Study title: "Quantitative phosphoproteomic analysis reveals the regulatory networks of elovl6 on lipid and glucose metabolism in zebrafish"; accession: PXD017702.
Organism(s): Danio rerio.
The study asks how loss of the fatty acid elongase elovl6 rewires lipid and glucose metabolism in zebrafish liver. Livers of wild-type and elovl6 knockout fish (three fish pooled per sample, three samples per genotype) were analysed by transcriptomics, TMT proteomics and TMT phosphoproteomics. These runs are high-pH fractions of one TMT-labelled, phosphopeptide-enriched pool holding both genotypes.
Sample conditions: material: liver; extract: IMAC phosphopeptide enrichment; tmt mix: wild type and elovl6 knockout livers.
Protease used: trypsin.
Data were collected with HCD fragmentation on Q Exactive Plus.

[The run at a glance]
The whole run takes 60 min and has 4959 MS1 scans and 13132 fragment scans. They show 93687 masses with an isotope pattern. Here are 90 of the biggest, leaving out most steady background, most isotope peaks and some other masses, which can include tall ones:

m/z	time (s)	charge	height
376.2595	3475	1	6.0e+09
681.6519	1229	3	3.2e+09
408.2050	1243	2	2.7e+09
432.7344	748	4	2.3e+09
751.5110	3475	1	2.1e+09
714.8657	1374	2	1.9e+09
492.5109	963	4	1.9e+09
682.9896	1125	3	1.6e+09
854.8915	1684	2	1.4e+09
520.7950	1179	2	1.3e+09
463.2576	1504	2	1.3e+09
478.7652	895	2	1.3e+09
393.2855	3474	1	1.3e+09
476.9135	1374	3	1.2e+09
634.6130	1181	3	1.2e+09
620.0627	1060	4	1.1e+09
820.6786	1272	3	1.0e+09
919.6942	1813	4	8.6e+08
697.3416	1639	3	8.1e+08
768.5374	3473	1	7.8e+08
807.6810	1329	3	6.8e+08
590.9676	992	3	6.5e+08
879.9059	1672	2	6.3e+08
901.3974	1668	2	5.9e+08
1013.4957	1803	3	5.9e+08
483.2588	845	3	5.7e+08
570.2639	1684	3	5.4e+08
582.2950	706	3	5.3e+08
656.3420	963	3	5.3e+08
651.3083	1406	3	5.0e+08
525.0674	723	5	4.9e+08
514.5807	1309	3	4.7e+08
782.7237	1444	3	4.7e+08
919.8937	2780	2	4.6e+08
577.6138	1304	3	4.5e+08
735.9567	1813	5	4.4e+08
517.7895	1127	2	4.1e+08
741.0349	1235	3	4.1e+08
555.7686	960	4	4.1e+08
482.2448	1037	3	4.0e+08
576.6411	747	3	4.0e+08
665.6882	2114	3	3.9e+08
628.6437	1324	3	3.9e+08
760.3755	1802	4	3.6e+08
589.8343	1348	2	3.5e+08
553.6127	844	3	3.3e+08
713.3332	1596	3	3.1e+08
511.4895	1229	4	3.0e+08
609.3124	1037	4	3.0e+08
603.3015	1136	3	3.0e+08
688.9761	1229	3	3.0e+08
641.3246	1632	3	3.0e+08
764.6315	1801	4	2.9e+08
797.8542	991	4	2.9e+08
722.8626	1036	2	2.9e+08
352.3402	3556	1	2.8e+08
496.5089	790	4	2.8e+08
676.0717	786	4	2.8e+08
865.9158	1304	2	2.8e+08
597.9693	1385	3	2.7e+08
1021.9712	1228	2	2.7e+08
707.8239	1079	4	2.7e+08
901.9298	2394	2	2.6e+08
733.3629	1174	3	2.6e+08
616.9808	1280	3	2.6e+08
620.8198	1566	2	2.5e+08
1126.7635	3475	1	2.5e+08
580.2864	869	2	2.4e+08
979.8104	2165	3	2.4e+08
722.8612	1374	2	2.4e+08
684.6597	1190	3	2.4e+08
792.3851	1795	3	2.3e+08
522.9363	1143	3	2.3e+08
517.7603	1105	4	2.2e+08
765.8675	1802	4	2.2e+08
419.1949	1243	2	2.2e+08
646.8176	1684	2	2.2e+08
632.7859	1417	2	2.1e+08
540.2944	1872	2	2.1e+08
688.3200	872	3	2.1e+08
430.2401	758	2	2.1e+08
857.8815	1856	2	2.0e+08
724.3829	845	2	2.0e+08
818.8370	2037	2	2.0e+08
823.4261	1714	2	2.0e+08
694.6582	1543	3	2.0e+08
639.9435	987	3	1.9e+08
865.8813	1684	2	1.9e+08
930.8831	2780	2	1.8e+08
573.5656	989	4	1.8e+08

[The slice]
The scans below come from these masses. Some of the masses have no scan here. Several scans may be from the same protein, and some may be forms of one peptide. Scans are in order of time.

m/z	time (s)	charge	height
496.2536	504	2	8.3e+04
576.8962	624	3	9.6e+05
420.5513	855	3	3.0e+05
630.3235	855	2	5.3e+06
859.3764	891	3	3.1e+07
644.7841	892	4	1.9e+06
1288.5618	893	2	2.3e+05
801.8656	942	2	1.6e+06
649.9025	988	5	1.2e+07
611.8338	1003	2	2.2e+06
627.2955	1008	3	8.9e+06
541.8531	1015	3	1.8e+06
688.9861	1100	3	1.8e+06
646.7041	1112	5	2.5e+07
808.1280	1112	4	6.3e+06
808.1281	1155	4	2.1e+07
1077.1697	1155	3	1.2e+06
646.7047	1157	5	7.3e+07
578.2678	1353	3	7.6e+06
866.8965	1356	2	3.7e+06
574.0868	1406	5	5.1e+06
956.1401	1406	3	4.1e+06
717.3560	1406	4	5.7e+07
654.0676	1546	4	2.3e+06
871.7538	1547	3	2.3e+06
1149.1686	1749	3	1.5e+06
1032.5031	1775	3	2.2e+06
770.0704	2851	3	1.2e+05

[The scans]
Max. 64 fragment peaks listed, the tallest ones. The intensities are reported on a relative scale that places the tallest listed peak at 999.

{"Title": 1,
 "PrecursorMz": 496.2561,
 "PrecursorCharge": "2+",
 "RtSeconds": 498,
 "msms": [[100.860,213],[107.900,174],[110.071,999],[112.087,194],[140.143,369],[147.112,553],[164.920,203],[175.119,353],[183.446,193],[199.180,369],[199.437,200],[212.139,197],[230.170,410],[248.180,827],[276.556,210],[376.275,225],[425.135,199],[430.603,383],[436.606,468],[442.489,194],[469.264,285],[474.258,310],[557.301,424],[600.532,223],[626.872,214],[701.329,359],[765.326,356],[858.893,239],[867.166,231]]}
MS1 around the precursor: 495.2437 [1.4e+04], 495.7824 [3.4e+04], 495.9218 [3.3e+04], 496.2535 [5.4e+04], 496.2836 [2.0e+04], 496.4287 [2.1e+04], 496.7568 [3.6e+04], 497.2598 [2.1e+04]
Fragment matches: no assignments
Proposed peptides: not identified

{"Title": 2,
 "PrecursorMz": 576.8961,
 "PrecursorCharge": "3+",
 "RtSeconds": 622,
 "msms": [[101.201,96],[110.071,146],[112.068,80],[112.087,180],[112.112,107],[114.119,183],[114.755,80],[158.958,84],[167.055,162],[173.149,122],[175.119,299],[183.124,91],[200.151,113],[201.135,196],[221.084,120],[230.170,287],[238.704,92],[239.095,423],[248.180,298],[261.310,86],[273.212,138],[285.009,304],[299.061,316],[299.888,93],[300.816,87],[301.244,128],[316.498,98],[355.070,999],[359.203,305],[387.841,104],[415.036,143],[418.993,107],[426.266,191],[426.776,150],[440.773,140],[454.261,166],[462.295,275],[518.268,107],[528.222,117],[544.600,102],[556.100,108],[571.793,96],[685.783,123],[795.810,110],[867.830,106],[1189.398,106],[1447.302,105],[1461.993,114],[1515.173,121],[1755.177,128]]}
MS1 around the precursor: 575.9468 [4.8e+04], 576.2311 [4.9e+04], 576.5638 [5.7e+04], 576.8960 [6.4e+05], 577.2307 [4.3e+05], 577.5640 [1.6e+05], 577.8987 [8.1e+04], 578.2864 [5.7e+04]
Fragment matches: no assignments
Proposed peptides: no reliable match

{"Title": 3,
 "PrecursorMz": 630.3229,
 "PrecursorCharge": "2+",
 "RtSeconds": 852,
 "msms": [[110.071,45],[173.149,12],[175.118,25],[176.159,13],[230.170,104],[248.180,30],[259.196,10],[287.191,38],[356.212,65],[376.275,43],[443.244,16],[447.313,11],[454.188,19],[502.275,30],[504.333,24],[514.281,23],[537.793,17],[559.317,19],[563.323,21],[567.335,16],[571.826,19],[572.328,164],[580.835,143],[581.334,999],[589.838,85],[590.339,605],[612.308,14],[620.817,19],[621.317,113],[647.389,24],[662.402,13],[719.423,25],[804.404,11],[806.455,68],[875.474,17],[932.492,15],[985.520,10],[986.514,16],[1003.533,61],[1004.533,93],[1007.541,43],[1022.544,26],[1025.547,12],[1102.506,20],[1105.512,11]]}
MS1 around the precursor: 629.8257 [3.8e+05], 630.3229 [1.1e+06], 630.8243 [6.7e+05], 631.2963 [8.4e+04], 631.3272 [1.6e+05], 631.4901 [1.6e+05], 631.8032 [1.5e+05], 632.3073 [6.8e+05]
Fragment matches: 581.334 (precursor-H3PO4++), 621.317 (precursor-H2O++), 230.170 (tag ion), 806.455 (y7), 356.212 (b2-H3PO4), 376.275 (y1), 287.191 (b1), 719.423 (y6), 504.333 (y3), 454.188 (b2), 875.474 (y8-H3PO4), 443.244 (b3-H3PO4), 662.402 (y5), 447.313 (y2), 259.196 (a1)
Proposed peptides:
1. (tmt)-GS(ph)SGGTGAK(tmt), 99%
From: Eukaryotic translation initiation factor 4 gamma 1a (eif4g1a, A1L1W1)

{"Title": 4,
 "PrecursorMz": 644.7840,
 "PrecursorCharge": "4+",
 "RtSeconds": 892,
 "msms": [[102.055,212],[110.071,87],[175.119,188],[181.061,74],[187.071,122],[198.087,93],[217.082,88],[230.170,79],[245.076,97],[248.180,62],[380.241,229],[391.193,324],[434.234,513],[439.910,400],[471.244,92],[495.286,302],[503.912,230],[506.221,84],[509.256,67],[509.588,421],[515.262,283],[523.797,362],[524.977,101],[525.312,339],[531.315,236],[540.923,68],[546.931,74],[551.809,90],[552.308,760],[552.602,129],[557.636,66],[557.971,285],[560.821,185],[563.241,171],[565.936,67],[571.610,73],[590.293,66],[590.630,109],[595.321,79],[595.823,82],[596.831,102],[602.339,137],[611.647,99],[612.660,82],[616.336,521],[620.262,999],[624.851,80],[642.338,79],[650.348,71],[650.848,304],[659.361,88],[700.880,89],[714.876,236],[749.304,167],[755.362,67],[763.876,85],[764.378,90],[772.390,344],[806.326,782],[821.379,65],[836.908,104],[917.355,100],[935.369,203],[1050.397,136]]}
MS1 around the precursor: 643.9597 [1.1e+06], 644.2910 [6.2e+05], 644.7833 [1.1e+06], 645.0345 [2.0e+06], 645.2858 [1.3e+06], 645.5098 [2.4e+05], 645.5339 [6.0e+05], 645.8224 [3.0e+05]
Fragment matches: 620.262 (y6), 806.326 (y8), 552.308 (b7++), 616.336 (b8++), 523.797 (b6++), 772.390 (b11-H3PO4++), 391.193 (y3), 650.848 (b9-H3PO4++), 495.286 (b5++), 714.876 (b10-H3PO4++), 380.241 (b3++), 102.055 (immonium E), 935.369 (y9), 175.119 (y1), 563.241 (y5), 749.304 (y7), 1050.397 (y10), 187.071 (int(EG)), 836.908 (b12-H3PO4++), 917.355 (y9-H2O), 245.076 (int(DE)), 217.082 (int(DT)), 506.221 (y4), 230.170 (tag ion), 821.379 (b11++)
Proposed peptides:
1. (tmt)-K(tmt)GDTEGGQS(ph)QDEGEGGDSER, 99%
From: Structural maintenance of chromosomes protein (smc3, Q803N2)

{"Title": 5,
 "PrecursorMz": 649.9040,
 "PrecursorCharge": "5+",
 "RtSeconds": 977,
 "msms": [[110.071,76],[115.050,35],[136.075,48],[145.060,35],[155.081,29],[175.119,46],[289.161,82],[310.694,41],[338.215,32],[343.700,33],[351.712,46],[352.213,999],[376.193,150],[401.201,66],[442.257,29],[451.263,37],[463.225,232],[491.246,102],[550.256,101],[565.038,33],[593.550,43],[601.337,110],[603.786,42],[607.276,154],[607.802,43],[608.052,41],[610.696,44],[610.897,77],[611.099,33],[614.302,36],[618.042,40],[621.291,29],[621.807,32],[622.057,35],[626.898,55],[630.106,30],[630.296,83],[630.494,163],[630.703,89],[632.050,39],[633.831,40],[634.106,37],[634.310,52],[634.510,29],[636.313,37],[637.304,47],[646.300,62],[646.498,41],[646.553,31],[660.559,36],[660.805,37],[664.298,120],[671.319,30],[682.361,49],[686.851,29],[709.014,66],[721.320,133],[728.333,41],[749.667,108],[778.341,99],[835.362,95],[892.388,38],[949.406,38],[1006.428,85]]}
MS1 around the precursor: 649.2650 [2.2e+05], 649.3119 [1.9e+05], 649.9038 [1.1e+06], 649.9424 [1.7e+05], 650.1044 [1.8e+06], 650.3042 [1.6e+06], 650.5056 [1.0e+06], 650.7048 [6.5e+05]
Fragment matches: 352.213 (b4-H3PO4++), 463.225 (y5), 607.276 (y7), 376.193 (y4), 721.320 (y9), 664.298 (y8), 749.667 (y25+++), 491.246 (b6-H2O++), 550.256 (y6), 778.341 (y10), 835.362 (y11), 1006.428 (y14), 289.161 (y3), 110.071 (immonium H), 401.201 (b4++), 709.014 (b16+++), 646.300 (precursor-H2O^5), 136.075 (immonium Y), 175.119 (y1), 646.498 (precursor-NH3^5), 310.694 (b3++), 633.831 (b9++), 892.388 (y12), 949.406 (y13), 451.263 (b6-H3PO4++), 115.050 (int(GG)), 145.060 (int(GS)), 155.081 (int(PG))
Proposed peptides:
1. (tmt)-RPHT(ph)PTPGIYM(ox)GRPTHN(deam)GGGGGGGGSSSGGR, 65%
2. (tmt)-RPHT(ph)PTPGIYM(ox)GRPTHNGGGGGGGGSSSGGR with an M+1 precursor, 25%
From: Transformer-2 protein homolog alpha (tra2a, Q7T2A0)

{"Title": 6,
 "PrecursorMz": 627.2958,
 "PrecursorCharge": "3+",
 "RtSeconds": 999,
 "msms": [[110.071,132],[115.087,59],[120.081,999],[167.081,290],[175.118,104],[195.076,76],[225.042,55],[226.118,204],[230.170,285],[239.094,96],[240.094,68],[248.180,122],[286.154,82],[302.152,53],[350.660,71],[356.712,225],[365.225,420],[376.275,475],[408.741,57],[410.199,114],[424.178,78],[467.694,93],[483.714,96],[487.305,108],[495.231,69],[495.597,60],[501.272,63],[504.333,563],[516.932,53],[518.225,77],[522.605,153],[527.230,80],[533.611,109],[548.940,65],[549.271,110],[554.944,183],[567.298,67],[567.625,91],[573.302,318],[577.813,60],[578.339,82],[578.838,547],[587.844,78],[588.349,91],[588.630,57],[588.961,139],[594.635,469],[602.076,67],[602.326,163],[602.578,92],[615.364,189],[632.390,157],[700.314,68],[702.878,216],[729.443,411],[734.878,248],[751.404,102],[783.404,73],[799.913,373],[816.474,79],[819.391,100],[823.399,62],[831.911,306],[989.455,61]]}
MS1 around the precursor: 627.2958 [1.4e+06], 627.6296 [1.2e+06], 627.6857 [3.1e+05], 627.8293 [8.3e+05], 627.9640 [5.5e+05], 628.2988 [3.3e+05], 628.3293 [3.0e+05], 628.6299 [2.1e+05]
Fragment matches: no assignments
Proposed peptides: unassigned

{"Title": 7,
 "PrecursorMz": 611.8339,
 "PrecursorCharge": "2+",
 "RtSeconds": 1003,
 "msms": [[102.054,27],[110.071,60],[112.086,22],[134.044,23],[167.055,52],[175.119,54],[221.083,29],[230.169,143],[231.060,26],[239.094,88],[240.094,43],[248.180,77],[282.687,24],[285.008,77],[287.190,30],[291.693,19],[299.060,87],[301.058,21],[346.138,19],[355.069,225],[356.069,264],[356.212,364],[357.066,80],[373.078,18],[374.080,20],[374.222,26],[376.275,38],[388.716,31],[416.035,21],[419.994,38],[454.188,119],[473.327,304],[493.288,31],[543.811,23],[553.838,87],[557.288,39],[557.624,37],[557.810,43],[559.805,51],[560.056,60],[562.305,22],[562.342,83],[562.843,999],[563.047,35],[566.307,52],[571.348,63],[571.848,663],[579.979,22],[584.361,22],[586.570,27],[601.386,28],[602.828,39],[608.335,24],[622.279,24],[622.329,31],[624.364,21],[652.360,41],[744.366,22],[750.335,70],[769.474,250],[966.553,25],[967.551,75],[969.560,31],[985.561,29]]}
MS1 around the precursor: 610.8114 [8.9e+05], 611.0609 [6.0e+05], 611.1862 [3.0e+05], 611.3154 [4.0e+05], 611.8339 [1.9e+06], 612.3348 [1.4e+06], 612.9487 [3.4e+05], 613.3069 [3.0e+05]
Fragment matches: 562.843 (precursor-H3PO4++), 356.212 (b2-H3PO4), 473.327 (y2), 769.474 (y5), 230.169 (tag ion), 454.188 (b2), 750.335 (b5), 652.360 (b5-H3PO4), 602.828 (precursor-H2O++), 376.275 (y1), 287.190 (b1), 601.386 (y3), 622.279 (b4), 584.361 (y3-NH3)
Proposed peptides:
1. (tmt)-GS(ph)PAQPK(tmt), 99%
From: Transformer-2 protein homolog alpha (tra2a, Q7T2A0)

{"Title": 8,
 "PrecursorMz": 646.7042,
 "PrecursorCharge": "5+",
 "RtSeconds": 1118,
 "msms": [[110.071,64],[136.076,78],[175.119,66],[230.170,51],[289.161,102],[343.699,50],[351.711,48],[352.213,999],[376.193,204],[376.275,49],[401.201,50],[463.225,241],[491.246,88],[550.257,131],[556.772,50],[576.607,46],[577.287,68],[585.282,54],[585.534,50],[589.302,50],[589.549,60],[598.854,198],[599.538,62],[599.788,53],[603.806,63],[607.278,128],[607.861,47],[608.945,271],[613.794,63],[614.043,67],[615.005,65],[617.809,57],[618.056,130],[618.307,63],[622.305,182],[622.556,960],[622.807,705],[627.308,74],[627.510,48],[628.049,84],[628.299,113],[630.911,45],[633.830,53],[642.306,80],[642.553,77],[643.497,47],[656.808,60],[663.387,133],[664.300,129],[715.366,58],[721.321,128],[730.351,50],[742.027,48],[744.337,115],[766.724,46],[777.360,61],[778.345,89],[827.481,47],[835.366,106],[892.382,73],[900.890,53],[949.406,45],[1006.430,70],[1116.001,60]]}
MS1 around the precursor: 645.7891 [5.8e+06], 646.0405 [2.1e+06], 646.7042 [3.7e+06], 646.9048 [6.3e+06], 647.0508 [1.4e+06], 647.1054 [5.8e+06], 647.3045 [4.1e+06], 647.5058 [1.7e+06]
Fragment matches: 352.213 (b4-H3PO4++), 463.225 (y5), 376.193 (y4), 550.257 (y6), 664.300 (y8), 607.278 (y7), 721.321 (y9), 744.337 (y25+++), 835.366 (y11), 289.161 (y3), 778.345 (y10), 491.246 (b6-H2O++), 136.076 (immonium Y), 892.382 (y12), 1006.430 (y14), 577.287 (b8++), 175.119 (y1), 110.071 (immonium H), 1116.001 (y25++), 715.366 (b10++), 900.890 (y21++), 633.830 (b9++), 230.170 (tag ion), 401.201 (b4++), 742.027 (b17+++), 949.406 (y13)
Proposed peptides:
1. (tmt)-RPHT(ph)PTPGIYMGRPTHN(deam)GGGGGGGGSSSGGR, 85%
From: Transformer-2 protein homolog alpha (tra2a, Q7T2A0)

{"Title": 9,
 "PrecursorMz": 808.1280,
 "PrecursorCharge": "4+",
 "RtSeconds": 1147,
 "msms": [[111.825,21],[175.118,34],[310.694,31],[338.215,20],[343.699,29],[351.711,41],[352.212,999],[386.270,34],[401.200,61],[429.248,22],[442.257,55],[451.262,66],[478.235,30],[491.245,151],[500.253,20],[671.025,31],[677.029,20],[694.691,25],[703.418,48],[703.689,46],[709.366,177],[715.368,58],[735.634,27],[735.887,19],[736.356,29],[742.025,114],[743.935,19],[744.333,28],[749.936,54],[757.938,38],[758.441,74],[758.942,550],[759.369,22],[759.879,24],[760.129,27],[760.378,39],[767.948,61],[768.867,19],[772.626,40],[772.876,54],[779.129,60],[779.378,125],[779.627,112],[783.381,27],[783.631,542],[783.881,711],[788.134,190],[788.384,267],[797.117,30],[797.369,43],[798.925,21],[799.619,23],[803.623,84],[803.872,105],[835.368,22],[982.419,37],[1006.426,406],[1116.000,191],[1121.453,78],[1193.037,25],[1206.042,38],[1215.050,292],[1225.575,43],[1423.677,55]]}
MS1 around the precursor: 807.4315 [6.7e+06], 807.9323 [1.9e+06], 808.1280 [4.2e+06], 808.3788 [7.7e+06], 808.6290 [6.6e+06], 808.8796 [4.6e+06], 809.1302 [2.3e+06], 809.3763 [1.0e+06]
Same neutral mass as scan 8, in a different charge state and at about the same time. A modification may sit on another residue here, which would move the fragments between the two sites. Shared peaks include scan 8's b10++, b17+++, y1, y11, y14, y25++ and y25+++.
Fragment matches: 352.212 (b4-H2O++), 783.881 (precursor-H3PO4++++ 13C), 783.631 (precursor-H3PO4++++), 1006.426 (y14), 1116.000 (y25++), 491.245 (b6-H2O++), 742.025 (b17+++), 803.872 (precursor-NH3++++), 803.623 (precursor-H2O++++), 1121.453 (y15), 451.262 (b6-H3PO4++), 715.368 (b10++), 703.418 (b4-H2O), 703.689 (b16+++), 1206.042 (y27-H3PO4++), 982.419 (y22++), 175.118 (y1), 386.270 (b1), 310.694 (b3++), 744.333 (y25+++), 835.368 (y11), 500.253 (b6++)
Proposed peptides:
1. (tmt)-RPHTPT(ph)PGIYMGRPTHN(deam)GGGGGGGGSSSGGR, 65%
From: Transformer-2 protein homolog alpha (tra2a, Q7T2A0), if the peptide is right

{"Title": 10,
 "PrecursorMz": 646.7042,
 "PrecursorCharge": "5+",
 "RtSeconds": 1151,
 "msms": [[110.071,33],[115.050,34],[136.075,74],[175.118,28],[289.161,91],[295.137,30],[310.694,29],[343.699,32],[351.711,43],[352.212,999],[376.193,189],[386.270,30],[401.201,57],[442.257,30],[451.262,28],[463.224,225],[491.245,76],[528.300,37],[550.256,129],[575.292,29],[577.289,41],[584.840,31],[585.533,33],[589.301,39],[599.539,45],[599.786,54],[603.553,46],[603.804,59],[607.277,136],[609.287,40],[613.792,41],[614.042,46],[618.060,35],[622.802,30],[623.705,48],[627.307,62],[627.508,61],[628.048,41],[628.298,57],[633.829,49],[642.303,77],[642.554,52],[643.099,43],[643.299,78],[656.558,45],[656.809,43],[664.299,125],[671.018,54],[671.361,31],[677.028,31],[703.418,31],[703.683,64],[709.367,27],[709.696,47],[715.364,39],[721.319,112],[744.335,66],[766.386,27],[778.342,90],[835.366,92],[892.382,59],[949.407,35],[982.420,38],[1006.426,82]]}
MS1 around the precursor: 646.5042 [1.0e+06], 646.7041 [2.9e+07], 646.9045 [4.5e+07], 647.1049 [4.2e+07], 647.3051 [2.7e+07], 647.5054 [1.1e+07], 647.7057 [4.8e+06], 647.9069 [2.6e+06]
Same precursor as scan 8. Recurring here: that scan's y8, y9, y10, y11, y12, y13, y14 and y25+++.
Fragment matches: 352.212 (b4-H3PO4++), 463.224 (y5), 376.193 (y4), 607.277 (y7), 550.256 (y6), 664.299 (y8), 721.319 (y9), 835.366 (y11), 289.161 (y3), 778.342 (y10), 1006.426 (y14), 643.299 (precursor-NH3^5), 491.245 (b6-H2O++), 136.075 (immonium Y), 744.335 (y25+++), 703.683 (b16+++), 892.382 (y12), 401.201 (b4++), 633.829 (b9++), 643.099 (precursor-H2O^5), 577.289 (b8++), 715.364 (b10++), 982.420 (y22++), 528.300 (b8-H3PO4++), 949.407 (y13), 115.050 (int(GG)), 110.071 (immonium H), 703.418 (b4-H3PO4), 584.840 (b9-H3PO4++), 386.270 (b1), 295.137 (y7-H2O++), 310.694 (b3++), 451.262 (b6-H3PO4++), 175.118 (y1)
Proposed peptides:
1. (tmt)-RPHT(ph)PTPGIYMGRPTHN(deam)GGGGGGGGSSSGGR, 85%
2. (tmt)-RPHT(ph)PTPGIYMGRPTHNGGGGGGGGSSSGGR with an M+1 precursor, 5%
From: Transformer-2 protein homolog alpha (tra2a, Q7T2A0)

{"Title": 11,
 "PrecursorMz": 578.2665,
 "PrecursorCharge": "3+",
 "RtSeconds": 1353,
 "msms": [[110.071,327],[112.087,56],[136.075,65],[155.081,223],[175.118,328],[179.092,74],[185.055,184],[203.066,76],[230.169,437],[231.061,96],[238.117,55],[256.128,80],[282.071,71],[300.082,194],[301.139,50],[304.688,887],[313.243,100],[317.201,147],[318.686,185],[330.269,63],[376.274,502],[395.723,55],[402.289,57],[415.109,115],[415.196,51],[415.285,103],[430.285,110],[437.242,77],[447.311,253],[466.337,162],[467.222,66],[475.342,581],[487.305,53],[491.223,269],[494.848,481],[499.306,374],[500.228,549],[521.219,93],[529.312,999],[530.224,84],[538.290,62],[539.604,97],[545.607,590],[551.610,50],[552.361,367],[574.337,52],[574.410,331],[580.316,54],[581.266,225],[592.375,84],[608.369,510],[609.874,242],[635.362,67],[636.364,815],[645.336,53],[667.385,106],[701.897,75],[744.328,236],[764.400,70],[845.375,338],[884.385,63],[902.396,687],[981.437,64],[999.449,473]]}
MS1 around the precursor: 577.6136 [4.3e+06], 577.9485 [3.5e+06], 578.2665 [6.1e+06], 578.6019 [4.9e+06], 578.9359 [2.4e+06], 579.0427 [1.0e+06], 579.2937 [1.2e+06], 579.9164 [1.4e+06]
Fragment matches: 636.364 (b4-H3PO4), 902.396 (y7), 545.607 (precursor-H3PO4+++), 500.228 (y8++), 999.449 (y8), 230.169 (tag ion), 499.306 (b3-H3PO4), 845.375 (y6), 175.118 (y1), 110.071 (immonium H), 491.223 (y8-H2O++), 744.328 (y5), 581.266 (y4), 155.081 (int(PG)), 318.686 (b4-H3PO4++), 317.201 (b1), 430.285 (b2), 256.128 (int(PGT)), 467.222 (y3), 136.075 (immonium Y), 981.437 (y8-H2O), 884.385 (y7-H2O), 402.289 (a2), 112.087 (immonium R-NH3), 395.723 (b6-H3PO4++), 238.117 (int(PGT-H2O))
Proposed peptides:
1. (tmt)-SIS(ph)HPGTYNYER, 99%
From: Pleckstrin homology domain-containing family A member 3 (plekha3, Q7SXV5)

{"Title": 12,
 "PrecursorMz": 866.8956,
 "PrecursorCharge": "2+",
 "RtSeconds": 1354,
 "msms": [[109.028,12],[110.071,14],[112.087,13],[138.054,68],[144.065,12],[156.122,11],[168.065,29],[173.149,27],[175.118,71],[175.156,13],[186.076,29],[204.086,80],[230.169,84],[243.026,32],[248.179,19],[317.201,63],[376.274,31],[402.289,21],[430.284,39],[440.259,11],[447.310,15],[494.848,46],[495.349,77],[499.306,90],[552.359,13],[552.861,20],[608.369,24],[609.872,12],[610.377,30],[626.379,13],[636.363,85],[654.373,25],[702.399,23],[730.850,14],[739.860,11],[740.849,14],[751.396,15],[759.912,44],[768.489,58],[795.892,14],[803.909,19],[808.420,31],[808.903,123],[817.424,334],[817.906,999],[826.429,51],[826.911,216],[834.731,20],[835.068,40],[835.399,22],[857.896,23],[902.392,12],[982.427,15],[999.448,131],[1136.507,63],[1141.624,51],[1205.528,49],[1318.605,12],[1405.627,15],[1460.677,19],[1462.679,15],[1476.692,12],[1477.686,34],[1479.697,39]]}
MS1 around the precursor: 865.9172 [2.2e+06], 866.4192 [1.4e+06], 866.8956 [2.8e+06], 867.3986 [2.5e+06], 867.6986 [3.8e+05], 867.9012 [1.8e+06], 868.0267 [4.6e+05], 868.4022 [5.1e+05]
The same neutral mass as scan 11, in a different charge state and at about the same time. Recurring here: that scan's b1, b2, y1, y7 and y8.
Fragment matches: 817.906 (precursor-H3PO4++), 999.448 (y8), 499.306 (b3-H3PO4), 636.363 (b4-H3PO4), 230.169 (tag ion), 175.118 (y1), 1136.507 (y9), 317.201 (b1), 1205.528 (y10-H3PO4), 430.284 (b2), 857.896 (precursor-H2O++), 402.289 (a2), 982.427 (y8-NH3), 110.071 (immonium H), 730.850 (b11-H3PO4++), 112.087 (immonium R-NH3), 902.392 (y7), 1318.605 (y11-H3PO4)
Proposed peptides:
1. (tmt)-SIS(ph)HPGTYNYER, 99%
From: Pleckstrin homology domain-containing family A member 3 (plekha3, Q7SXV5)

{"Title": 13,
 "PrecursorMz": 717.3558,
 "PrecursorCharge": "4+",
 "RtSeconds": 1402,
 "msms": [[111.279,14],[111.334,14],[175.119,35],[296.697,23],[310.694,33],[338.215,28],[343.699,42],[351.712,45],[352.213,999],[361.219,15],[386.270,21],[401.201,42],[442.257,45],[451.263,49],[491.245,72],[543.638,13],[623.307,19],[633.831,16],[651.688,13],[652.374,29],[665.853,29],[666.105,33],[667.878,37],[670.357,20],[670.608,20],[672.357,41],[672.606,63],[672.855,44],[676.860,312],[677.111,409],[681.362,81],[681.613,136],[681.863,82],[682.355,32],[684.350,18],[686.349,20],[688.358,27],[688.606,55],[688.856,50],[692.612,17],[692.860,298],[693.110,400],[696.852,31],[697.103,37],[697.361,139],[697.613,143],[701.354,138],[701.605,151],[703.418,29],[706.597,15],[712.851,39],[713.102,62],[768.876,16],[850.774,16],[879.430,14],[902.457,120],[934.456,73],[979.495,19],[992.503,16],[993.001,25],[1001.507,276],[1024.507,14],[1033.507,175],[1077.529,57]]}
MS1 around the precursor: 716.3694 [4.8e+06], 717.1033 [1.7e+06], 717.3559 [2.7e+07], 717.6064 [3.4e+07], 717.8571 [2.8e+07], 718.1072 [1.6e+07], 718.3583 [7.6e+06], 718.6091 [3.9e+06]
Fragment matches: 352.213 (b4-H3PO4++), 693.110 (precursor-H3PO4++++ 13C), 692.860 (precursor-H3PO4++++), 1001.507 (y20-CH4SO++), 1033.507 (y20++), 701.605 (precursor-CH4SO++++ 13C), 701.354 (precursor-CH4SO++++), 902.457 (y18-CH4SO++), 934.456 (y18++), 491.245 (b6-H2O++), 713.102 (precursor-NH3++++), 1077.529 (y11), 451.263 (b6-H3PO4++), 401.201 (b4++), 712.851 (precursor-H2O++++), 175.119 (y1), 310.694 (b3++), 703.418 (b4-H3PO4), 386.270 (b1), 623.307 (y18+++), 633.831 (b9++), 361.219 (y3), 879.430 (y9), 1024.507 (y20-H2O++)
Proposed peptides:
1. (tmt)-RPHT(ph)PTPGIYM(ox)GRPTYGGGPSVSR, 90%
From: a variant or close relative of Transformer-2 protein homolog alpha (tra2a, Q7T2A0)

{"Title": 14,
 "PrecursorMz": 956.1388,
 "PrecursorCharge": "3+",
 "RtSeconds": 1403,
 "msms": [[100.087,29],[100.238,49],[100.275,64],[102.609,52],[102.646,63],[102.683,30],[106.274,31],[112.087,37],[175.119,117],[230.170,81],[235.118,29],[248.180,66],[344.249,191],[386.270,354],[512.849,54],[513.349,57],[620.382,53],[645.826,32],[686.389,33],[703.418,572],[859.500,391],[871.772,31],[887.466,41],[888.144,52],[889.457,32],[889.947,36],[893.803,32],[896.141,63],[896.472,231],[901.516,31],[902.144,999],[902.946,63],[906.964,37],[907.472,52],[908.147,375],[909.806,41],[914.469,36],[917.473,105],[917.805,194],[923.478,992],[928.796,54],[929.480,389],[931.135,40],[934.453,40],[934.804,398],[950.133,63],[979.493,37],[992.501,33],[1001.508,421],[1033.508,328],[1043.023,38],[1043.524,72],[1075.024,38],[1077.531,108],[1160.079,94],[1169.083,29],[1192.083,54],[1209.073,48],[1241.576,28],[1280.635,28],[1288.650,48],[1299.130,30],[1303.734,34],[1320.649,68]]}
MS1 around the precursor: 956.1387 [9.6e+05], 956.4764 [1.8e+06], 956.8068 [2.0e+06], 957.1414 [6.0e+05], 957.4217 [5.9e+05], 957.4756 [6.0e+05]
The same neutral mass as scan 13, in a different charge state and at about the same time. The peaks in common include that scan's b1, y1, y11, y18++ and y20++.
Fragment matches: 923.478 (precursor-H3PO4+++), 703.418 (b4-H3PO4), 1001.508 (y20-CH4SO++), 934.804 (precursor-CH4SO+++), 386.270 (b1), 1033.508 (y20++), 175.119 (y1), 1077.531 (y11), 230.170 (tag ion), 950.133 (precursor-H2O+++), 1192.083 (y23-H3PO4++), 620.382 (b3), 934.453 (y18++), 1075.024 (y21-H3PO4++), 112.087 (immonium R-NH3), 645.826 (y13++), 901.516 (b6-H3PO4)
Proposed peptides:
1. (tmt)-RPHT(ph)PTPGIYM(ox)GRPTYGGGPSVSR, 85%
From: a variant or close relative of Transformer-2 protein homolog alpha (tra2a, Q7T2A0)

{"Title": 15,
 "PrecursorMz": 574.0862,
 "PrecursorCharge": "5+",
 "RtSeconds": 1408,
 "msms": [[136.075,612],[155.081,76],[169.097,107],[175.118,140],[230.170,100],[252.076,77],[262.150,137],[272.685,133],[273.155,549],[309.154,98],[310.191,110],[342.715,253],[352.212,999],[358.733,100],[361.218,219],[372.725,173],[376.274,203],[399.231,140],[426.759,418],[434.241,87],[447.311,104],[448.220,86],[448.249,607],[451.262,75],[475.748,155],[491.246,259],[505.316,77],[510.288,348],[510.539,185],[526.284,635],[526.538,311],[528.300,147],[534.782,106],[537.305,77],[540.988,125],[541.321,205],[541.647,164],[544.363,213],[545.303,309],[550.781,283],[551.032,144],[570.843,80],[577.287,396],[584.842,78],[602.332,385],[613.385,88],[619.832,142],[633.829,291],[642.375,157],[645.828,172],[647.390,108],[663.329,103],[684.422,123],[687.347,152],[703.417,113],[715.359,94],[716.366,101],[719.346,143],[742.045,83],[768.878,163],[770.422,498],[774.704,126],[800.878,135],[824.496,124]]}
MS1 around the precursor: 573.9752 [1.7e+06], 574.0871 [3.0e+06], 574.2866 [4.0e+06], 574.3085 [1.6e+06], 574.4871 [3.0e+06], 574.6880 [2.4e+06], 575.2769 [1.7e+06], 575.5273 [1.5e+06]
The same neutral mass as scan 13, at another charge and at about the same time. The peaks in common include that scan's b9++, y1 and y3.
Fragment matches: 352.212 (b4-H3PO4++), 136.075 (immonium Y), 448.249 (y4), 273.155 (y5++), 577.287 (b8++), 545.303 (y5), 633.829 (b9++), 491.246 (b6-H2O++), 361.218 (y3), 645.828 (y13++), 768.878 (y15-CH4SO++), 687.347 (y14-CH4SO++), 528.300 (b8-H3PO4++), 719.346 (y14++), 175.118 (y1), 262.150 (y2), 800.878 (y15++), 774.704 (b19+++), 703.417 (b4-H3PO4), 663.329 (b15+++), 716.366 (y8), 230.170 (tag ion), 715.359 (b10++), 584.842 (b9-H3PO4++), 155.081 (int(PG)), 451.262 (b6-H3PO4++)
Proposed peptides:
1. (tmt)-RPHT(ph)PTPGIYM(ox)GRPTYGGGPSVSR, 95%
From: a variant or close relative of Transformer-2 protein homolog alpha (tra2a, Q7T2A0)

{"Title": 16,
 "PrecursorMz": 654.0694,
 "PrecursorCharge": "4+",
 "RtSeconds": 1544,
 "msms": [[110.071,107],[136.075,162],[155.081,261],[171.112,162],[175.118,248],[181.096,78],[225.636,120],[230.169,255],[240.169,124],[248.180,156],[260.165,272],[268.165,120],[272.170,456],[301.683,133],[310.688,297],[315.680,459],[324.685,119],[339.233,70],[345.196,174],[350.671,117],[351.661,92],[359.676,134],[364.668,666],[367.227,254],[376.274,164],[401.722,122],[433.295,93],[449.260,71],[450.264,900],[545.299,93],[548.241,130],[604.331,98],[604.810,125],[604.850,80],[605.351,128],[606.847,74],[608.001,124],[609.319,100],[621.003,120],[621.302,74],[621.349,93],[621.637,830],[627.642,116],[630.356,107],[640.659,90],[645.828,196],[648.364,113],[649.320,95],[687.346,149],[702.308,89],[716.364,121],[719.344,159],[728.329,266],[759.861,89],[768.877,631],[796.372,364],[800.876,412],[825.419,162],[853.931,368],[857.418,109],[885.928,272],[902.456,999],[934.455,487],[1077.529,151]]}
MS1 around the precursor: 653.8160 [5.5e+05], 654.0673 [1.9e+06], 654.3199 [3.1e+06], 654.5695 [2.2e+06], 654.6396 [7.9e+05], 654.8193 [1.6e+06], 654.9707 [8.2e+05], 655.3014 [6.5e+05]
Relative to scan 13, the neutral mass is about 253.15 Da lighter. The peaks in common include that scan's y1, y11 and y18++.
Fragment matches: 902.456 (y18-CH4SO++), 450.264 (b2-H3PO4), 364.668 (b4-H2O++), 768.877 (y15-CH4SO++), 934.455 (y18++), 800.876 (y15++), 853.931 (y17-CH4SO++), 885.928 (y17++), 728.329 (b4-H2O), 155.081 (int(PG)), 230.169 (tag ion), 367.227 (b1), 175.118 (y1), 645.828 (y13++), 136.075 (immonium Y), 825.419 (y16-CH4SO++), 171.112 (int(GI)), 719.344 (y14++), 1077.529 (y11), 687.346 (y14-CH4SO++), 548.241 (b2), 401.722 (b6-H3PO4++), 716.364 (y8), 268.165 (int(PGI)), 225.636 (b2-H3PO4++), 324.685 (b4-H3PO4++), 648.364 (b4-H3PO4), 857.418 (y16++), 110.071 (immonium H), 545.299 (y5), 759.861 (b11-H2O++), 339.233 (a1)
Proposed peptides:
1. (tmt)-HT(ph)PTPGIYM(ox)GRPTYGGGPSVSR, 99%
From: a variant or close relative of Transformer-2 protein homolog alpha (tra2a, Q7T2A0)

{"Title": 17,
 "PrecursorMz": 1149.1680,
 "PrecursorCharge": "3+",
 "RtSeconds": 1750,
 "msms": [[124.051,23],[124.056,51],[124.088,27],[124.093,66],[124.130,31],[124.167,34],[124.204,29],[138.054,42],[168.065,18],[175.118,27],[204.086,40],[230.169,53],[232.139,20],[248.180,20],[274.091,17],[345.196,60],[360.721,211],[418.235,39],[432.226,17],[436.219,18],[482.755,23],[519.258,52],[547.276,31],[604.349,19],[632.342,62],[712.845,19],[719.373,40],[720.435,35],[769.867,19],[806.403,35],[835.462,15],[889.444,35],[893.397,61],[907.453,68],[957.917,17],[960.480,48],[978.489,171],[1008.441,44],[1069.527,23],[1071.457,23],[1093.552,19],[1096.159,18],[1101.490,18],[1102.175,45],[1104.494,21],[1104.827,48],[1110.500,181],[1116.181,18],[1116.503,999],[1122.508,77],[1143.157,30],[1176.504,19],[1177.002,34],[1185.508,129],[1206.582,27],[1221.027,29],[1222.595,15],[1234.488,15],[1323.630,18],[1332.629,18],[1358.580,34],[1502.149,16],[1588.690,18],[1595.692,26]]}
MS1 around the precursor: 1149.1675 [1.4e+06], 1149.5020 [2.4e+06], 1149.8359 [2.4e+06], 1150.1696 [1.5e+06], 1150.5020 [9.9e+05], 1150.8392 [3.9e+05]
Fragment matches: 1116.503 (precursor-H3PO4+++), 360.721 (y4++), 978.489 (b8), 1185.508 (y19-H3PO4++), 907.453 (b7), 632.342 (b4), 893.397 (y13++), 345.196 (b1), 230.169 (tag ion), 519.258 (b3), 960.480 (b8-H2O), 1008.441 (y15++), 719.373 (b5), 418.235 (y5++), 806.403 (b6), 720.435 (y4), 889.444 (b7-H2O), 1358.580 (y23-H3PO4++), 547.276 (y7++), 1143.157 (precursor-H2O+++), 1221.027 (y20-H3PO4++), 175.118 (y1), 1206.582 (b10), 1071.457 (y17-H3PO4++), 482.755 (y6++), 232.139 (y2), 769.867 (y11++), 604.349 (a4), 1093.552 (y7), 712.845 (y10++), 1323.630 (y9), 1332.629 (b12-H3PO4), 957.917 (y14++), 432.226 (b2), 1502.149 (y26-H3PO4++), 1234.488 (y19++), 835.462 (y5), 1222.595 (y8)
Proposed peptides:
1. (tmt)-DSSISSTAPMGS(ph)TESC(cam)NTTEEEDMK(tmt)GR, 95%
From: calcium/calmodulin-dependent protein kinase (camk2g2, A0A8M9QFW0)

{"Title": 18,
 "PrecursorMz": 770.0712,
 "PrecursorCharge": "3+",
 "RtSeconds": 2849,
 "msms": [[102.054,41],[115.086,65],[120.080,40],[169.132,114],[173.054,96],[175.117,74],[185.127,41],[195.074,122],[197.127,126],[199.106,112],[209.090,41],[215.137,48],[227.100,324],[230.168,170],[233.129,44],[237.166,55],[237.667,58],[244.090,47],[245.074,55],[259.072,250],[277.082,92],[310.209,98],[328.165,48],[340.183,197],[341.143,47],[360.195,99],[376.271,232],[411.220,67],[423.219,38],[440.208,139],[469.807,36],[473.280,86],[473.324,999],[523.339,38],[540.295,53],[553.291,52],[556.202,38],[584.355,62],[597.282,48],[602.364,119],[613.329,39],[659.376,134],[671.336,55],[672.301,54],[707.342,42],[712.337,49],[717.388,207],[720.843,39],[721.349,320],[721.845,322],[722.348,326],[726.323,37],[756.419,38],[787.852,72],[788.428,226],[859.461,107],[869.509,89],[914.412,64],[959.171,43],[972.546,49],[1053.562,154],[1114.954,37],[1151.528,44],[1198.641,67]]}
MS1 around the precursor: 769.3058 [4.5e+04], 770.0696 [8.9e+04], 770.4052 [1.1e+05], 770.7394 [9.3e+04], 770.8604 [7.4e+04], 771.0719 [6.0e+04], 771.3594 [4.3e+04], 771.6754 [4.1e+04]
Fragment matches: 473.324 (y2), 376.271 (y1), 788.428 (y5), 717.388 (y4), 340.183 (int(PEL)), 230.168 (tag ion), 440.208 (b5), 602.364 (y3), 859.461 (y6), 310.209 (int(PVI)), 173.054 (b2), 411.220 (int(PELA)), 1198.641 (y9), 914.412 (b9), 584.355 (y3-H2O), 671.336 (int(PVITEM)), 237.166 (y2++), 540.295 (int(PVITE)), 553.291 (b6), 972.546 (y7), 597.282 (int(PELAAD)), 328.165 (int(MPV)), 244.090 (b3), 341.143 (b4), 102.054 (immonium E), 423.219 (int(PVPE))
Proposed peptides:
1. DGAPVITEMPVPELAADEPK(tmt), 99%
From: Eukaryotic translation initiation factor 4 gamma 1a (eif4g1a, A1L1W1)

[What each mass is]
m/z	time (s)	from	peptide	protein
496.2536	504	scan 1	no label	-
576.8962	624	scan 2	no label	-
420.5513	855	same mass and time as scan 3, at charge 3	(tmt)-GS(ph)SGGTGAK(tmt)	eif4g1a
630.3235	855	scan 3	(tmt)-GS(ph)SGGTGAK(tmt)	eif4g1a
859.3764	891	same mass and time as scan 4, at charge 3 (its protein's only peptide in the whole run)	(tmt)-K(tmt)GDTEGGQS(ph)QDEGEGGDSER	smc3 (rests on one peptide)
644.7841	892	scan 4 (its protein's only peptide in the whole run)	(tmt)-K(tmt)GDTEGGQS(ph)QDEGEGGDSER	smc3 (rests on one peptide)
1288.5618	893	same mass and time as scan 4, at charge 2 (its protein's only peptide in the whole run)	(tmt)-K(tmt)GDTEGGQS(ph)QDEGEGGDSER	smc3 (rests on one peptide)
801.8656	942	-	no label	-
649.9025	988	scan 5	(tmt)-RPHT(ph)PTPGIYM(ox)GRPTHN(deam)GGGGGGGGSSSGGR (uncertain)	tra2a
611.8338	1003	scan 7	(tmt)-GS(ph)PAQPK(tmt)	tra2a
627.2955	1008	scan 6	no label	-
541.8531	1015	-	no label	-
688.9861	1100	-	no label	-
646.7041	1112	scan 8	(tmt)-RPHT(ph)PTPGIYMGRPTHN(deam)GGGGGGGGSSSGGR	tra2a
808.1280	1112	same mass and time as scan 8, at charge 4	(tmt)-RPHT(ph)PTPGIYMGRPTHN(deam)GGGGGGGGSSSGGR	tra2a
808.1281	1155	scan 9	(tmt)-RPHTPT(ph)PGIYMGRPTHN(deam)GGGGGGGGSSSGGR (uncertain)	tra2a, if the peptide is right
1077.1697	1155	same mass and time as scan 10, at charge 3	(tmt)-RPHT(ph)PTPGIYMGRPTHN(deam)GGGGGGGGSSSGGR	tra2a
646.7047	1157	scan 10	(tmt)-RPHT(ph)PTPGIYMGRPTHN(deam)GGGGGGGGSSSGGR	tra2a
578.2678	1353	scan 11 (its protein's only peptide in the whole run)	(tmt)-SIS(ph)HPGTYNYER	plekha3 (rests on one peptide)
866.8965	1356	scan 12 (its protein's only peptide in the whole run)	(tmt)-SIS(ph)HPGTYNYER	plekha3 (rests on one peptide)
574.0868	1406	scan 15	(tmt)-RPHT(ph)PTPGIYM(ox)GRPTYGGGPSVSR	a variant or close relative of tra2a
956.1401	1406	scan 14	(tmt)-RPHT(ph)PTPGIYM(ox)GRPTYGGGPSVSR	a variant or close relative of tra2a
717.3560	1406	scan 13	(tmt)-RPHT(ph)PTPGIYM(ox)GRPTYGGGPSVSR	a variant or close relative of tra2a
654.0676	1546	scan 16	(tmt)-HT(ph)PTPGIYM(ox)GRPTYGGGPSVSR	a variant or close relative of tra2a
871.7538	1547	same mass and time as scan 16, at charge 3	(tmt)-HT(ph)PTPGIYM(ox)GRPTYGGGPSVSR	a variant or close relative of tra2a
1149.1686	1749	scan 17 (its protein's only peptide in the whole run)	(tmt)-DSSISSTAPMGS(ph)TESC(cam)NTTEEEDMK(tmt)GR	camk2g2 (rests on one peptide)
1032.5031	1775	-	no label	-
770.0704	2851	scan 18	DGAPVITEMPVPELAADEPK(tmt)	eif4g1a

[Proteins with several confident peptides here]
- Scans 3 and 18: 2 peptides of Eukaryotic translation initiation factor 4 gamma 1a (eif4g1a, A1L1W1). These scans cover residues 398-417 and 1068-1076 of its 1585 residues.
- Scans 5, 7, 8, 10, 13, 14, 15 and 16: 4 peptides of Transformer-2 protein homolog alpha (tra2a, Q7T2A0) or of its close relatives. Scan 9 may belong here too.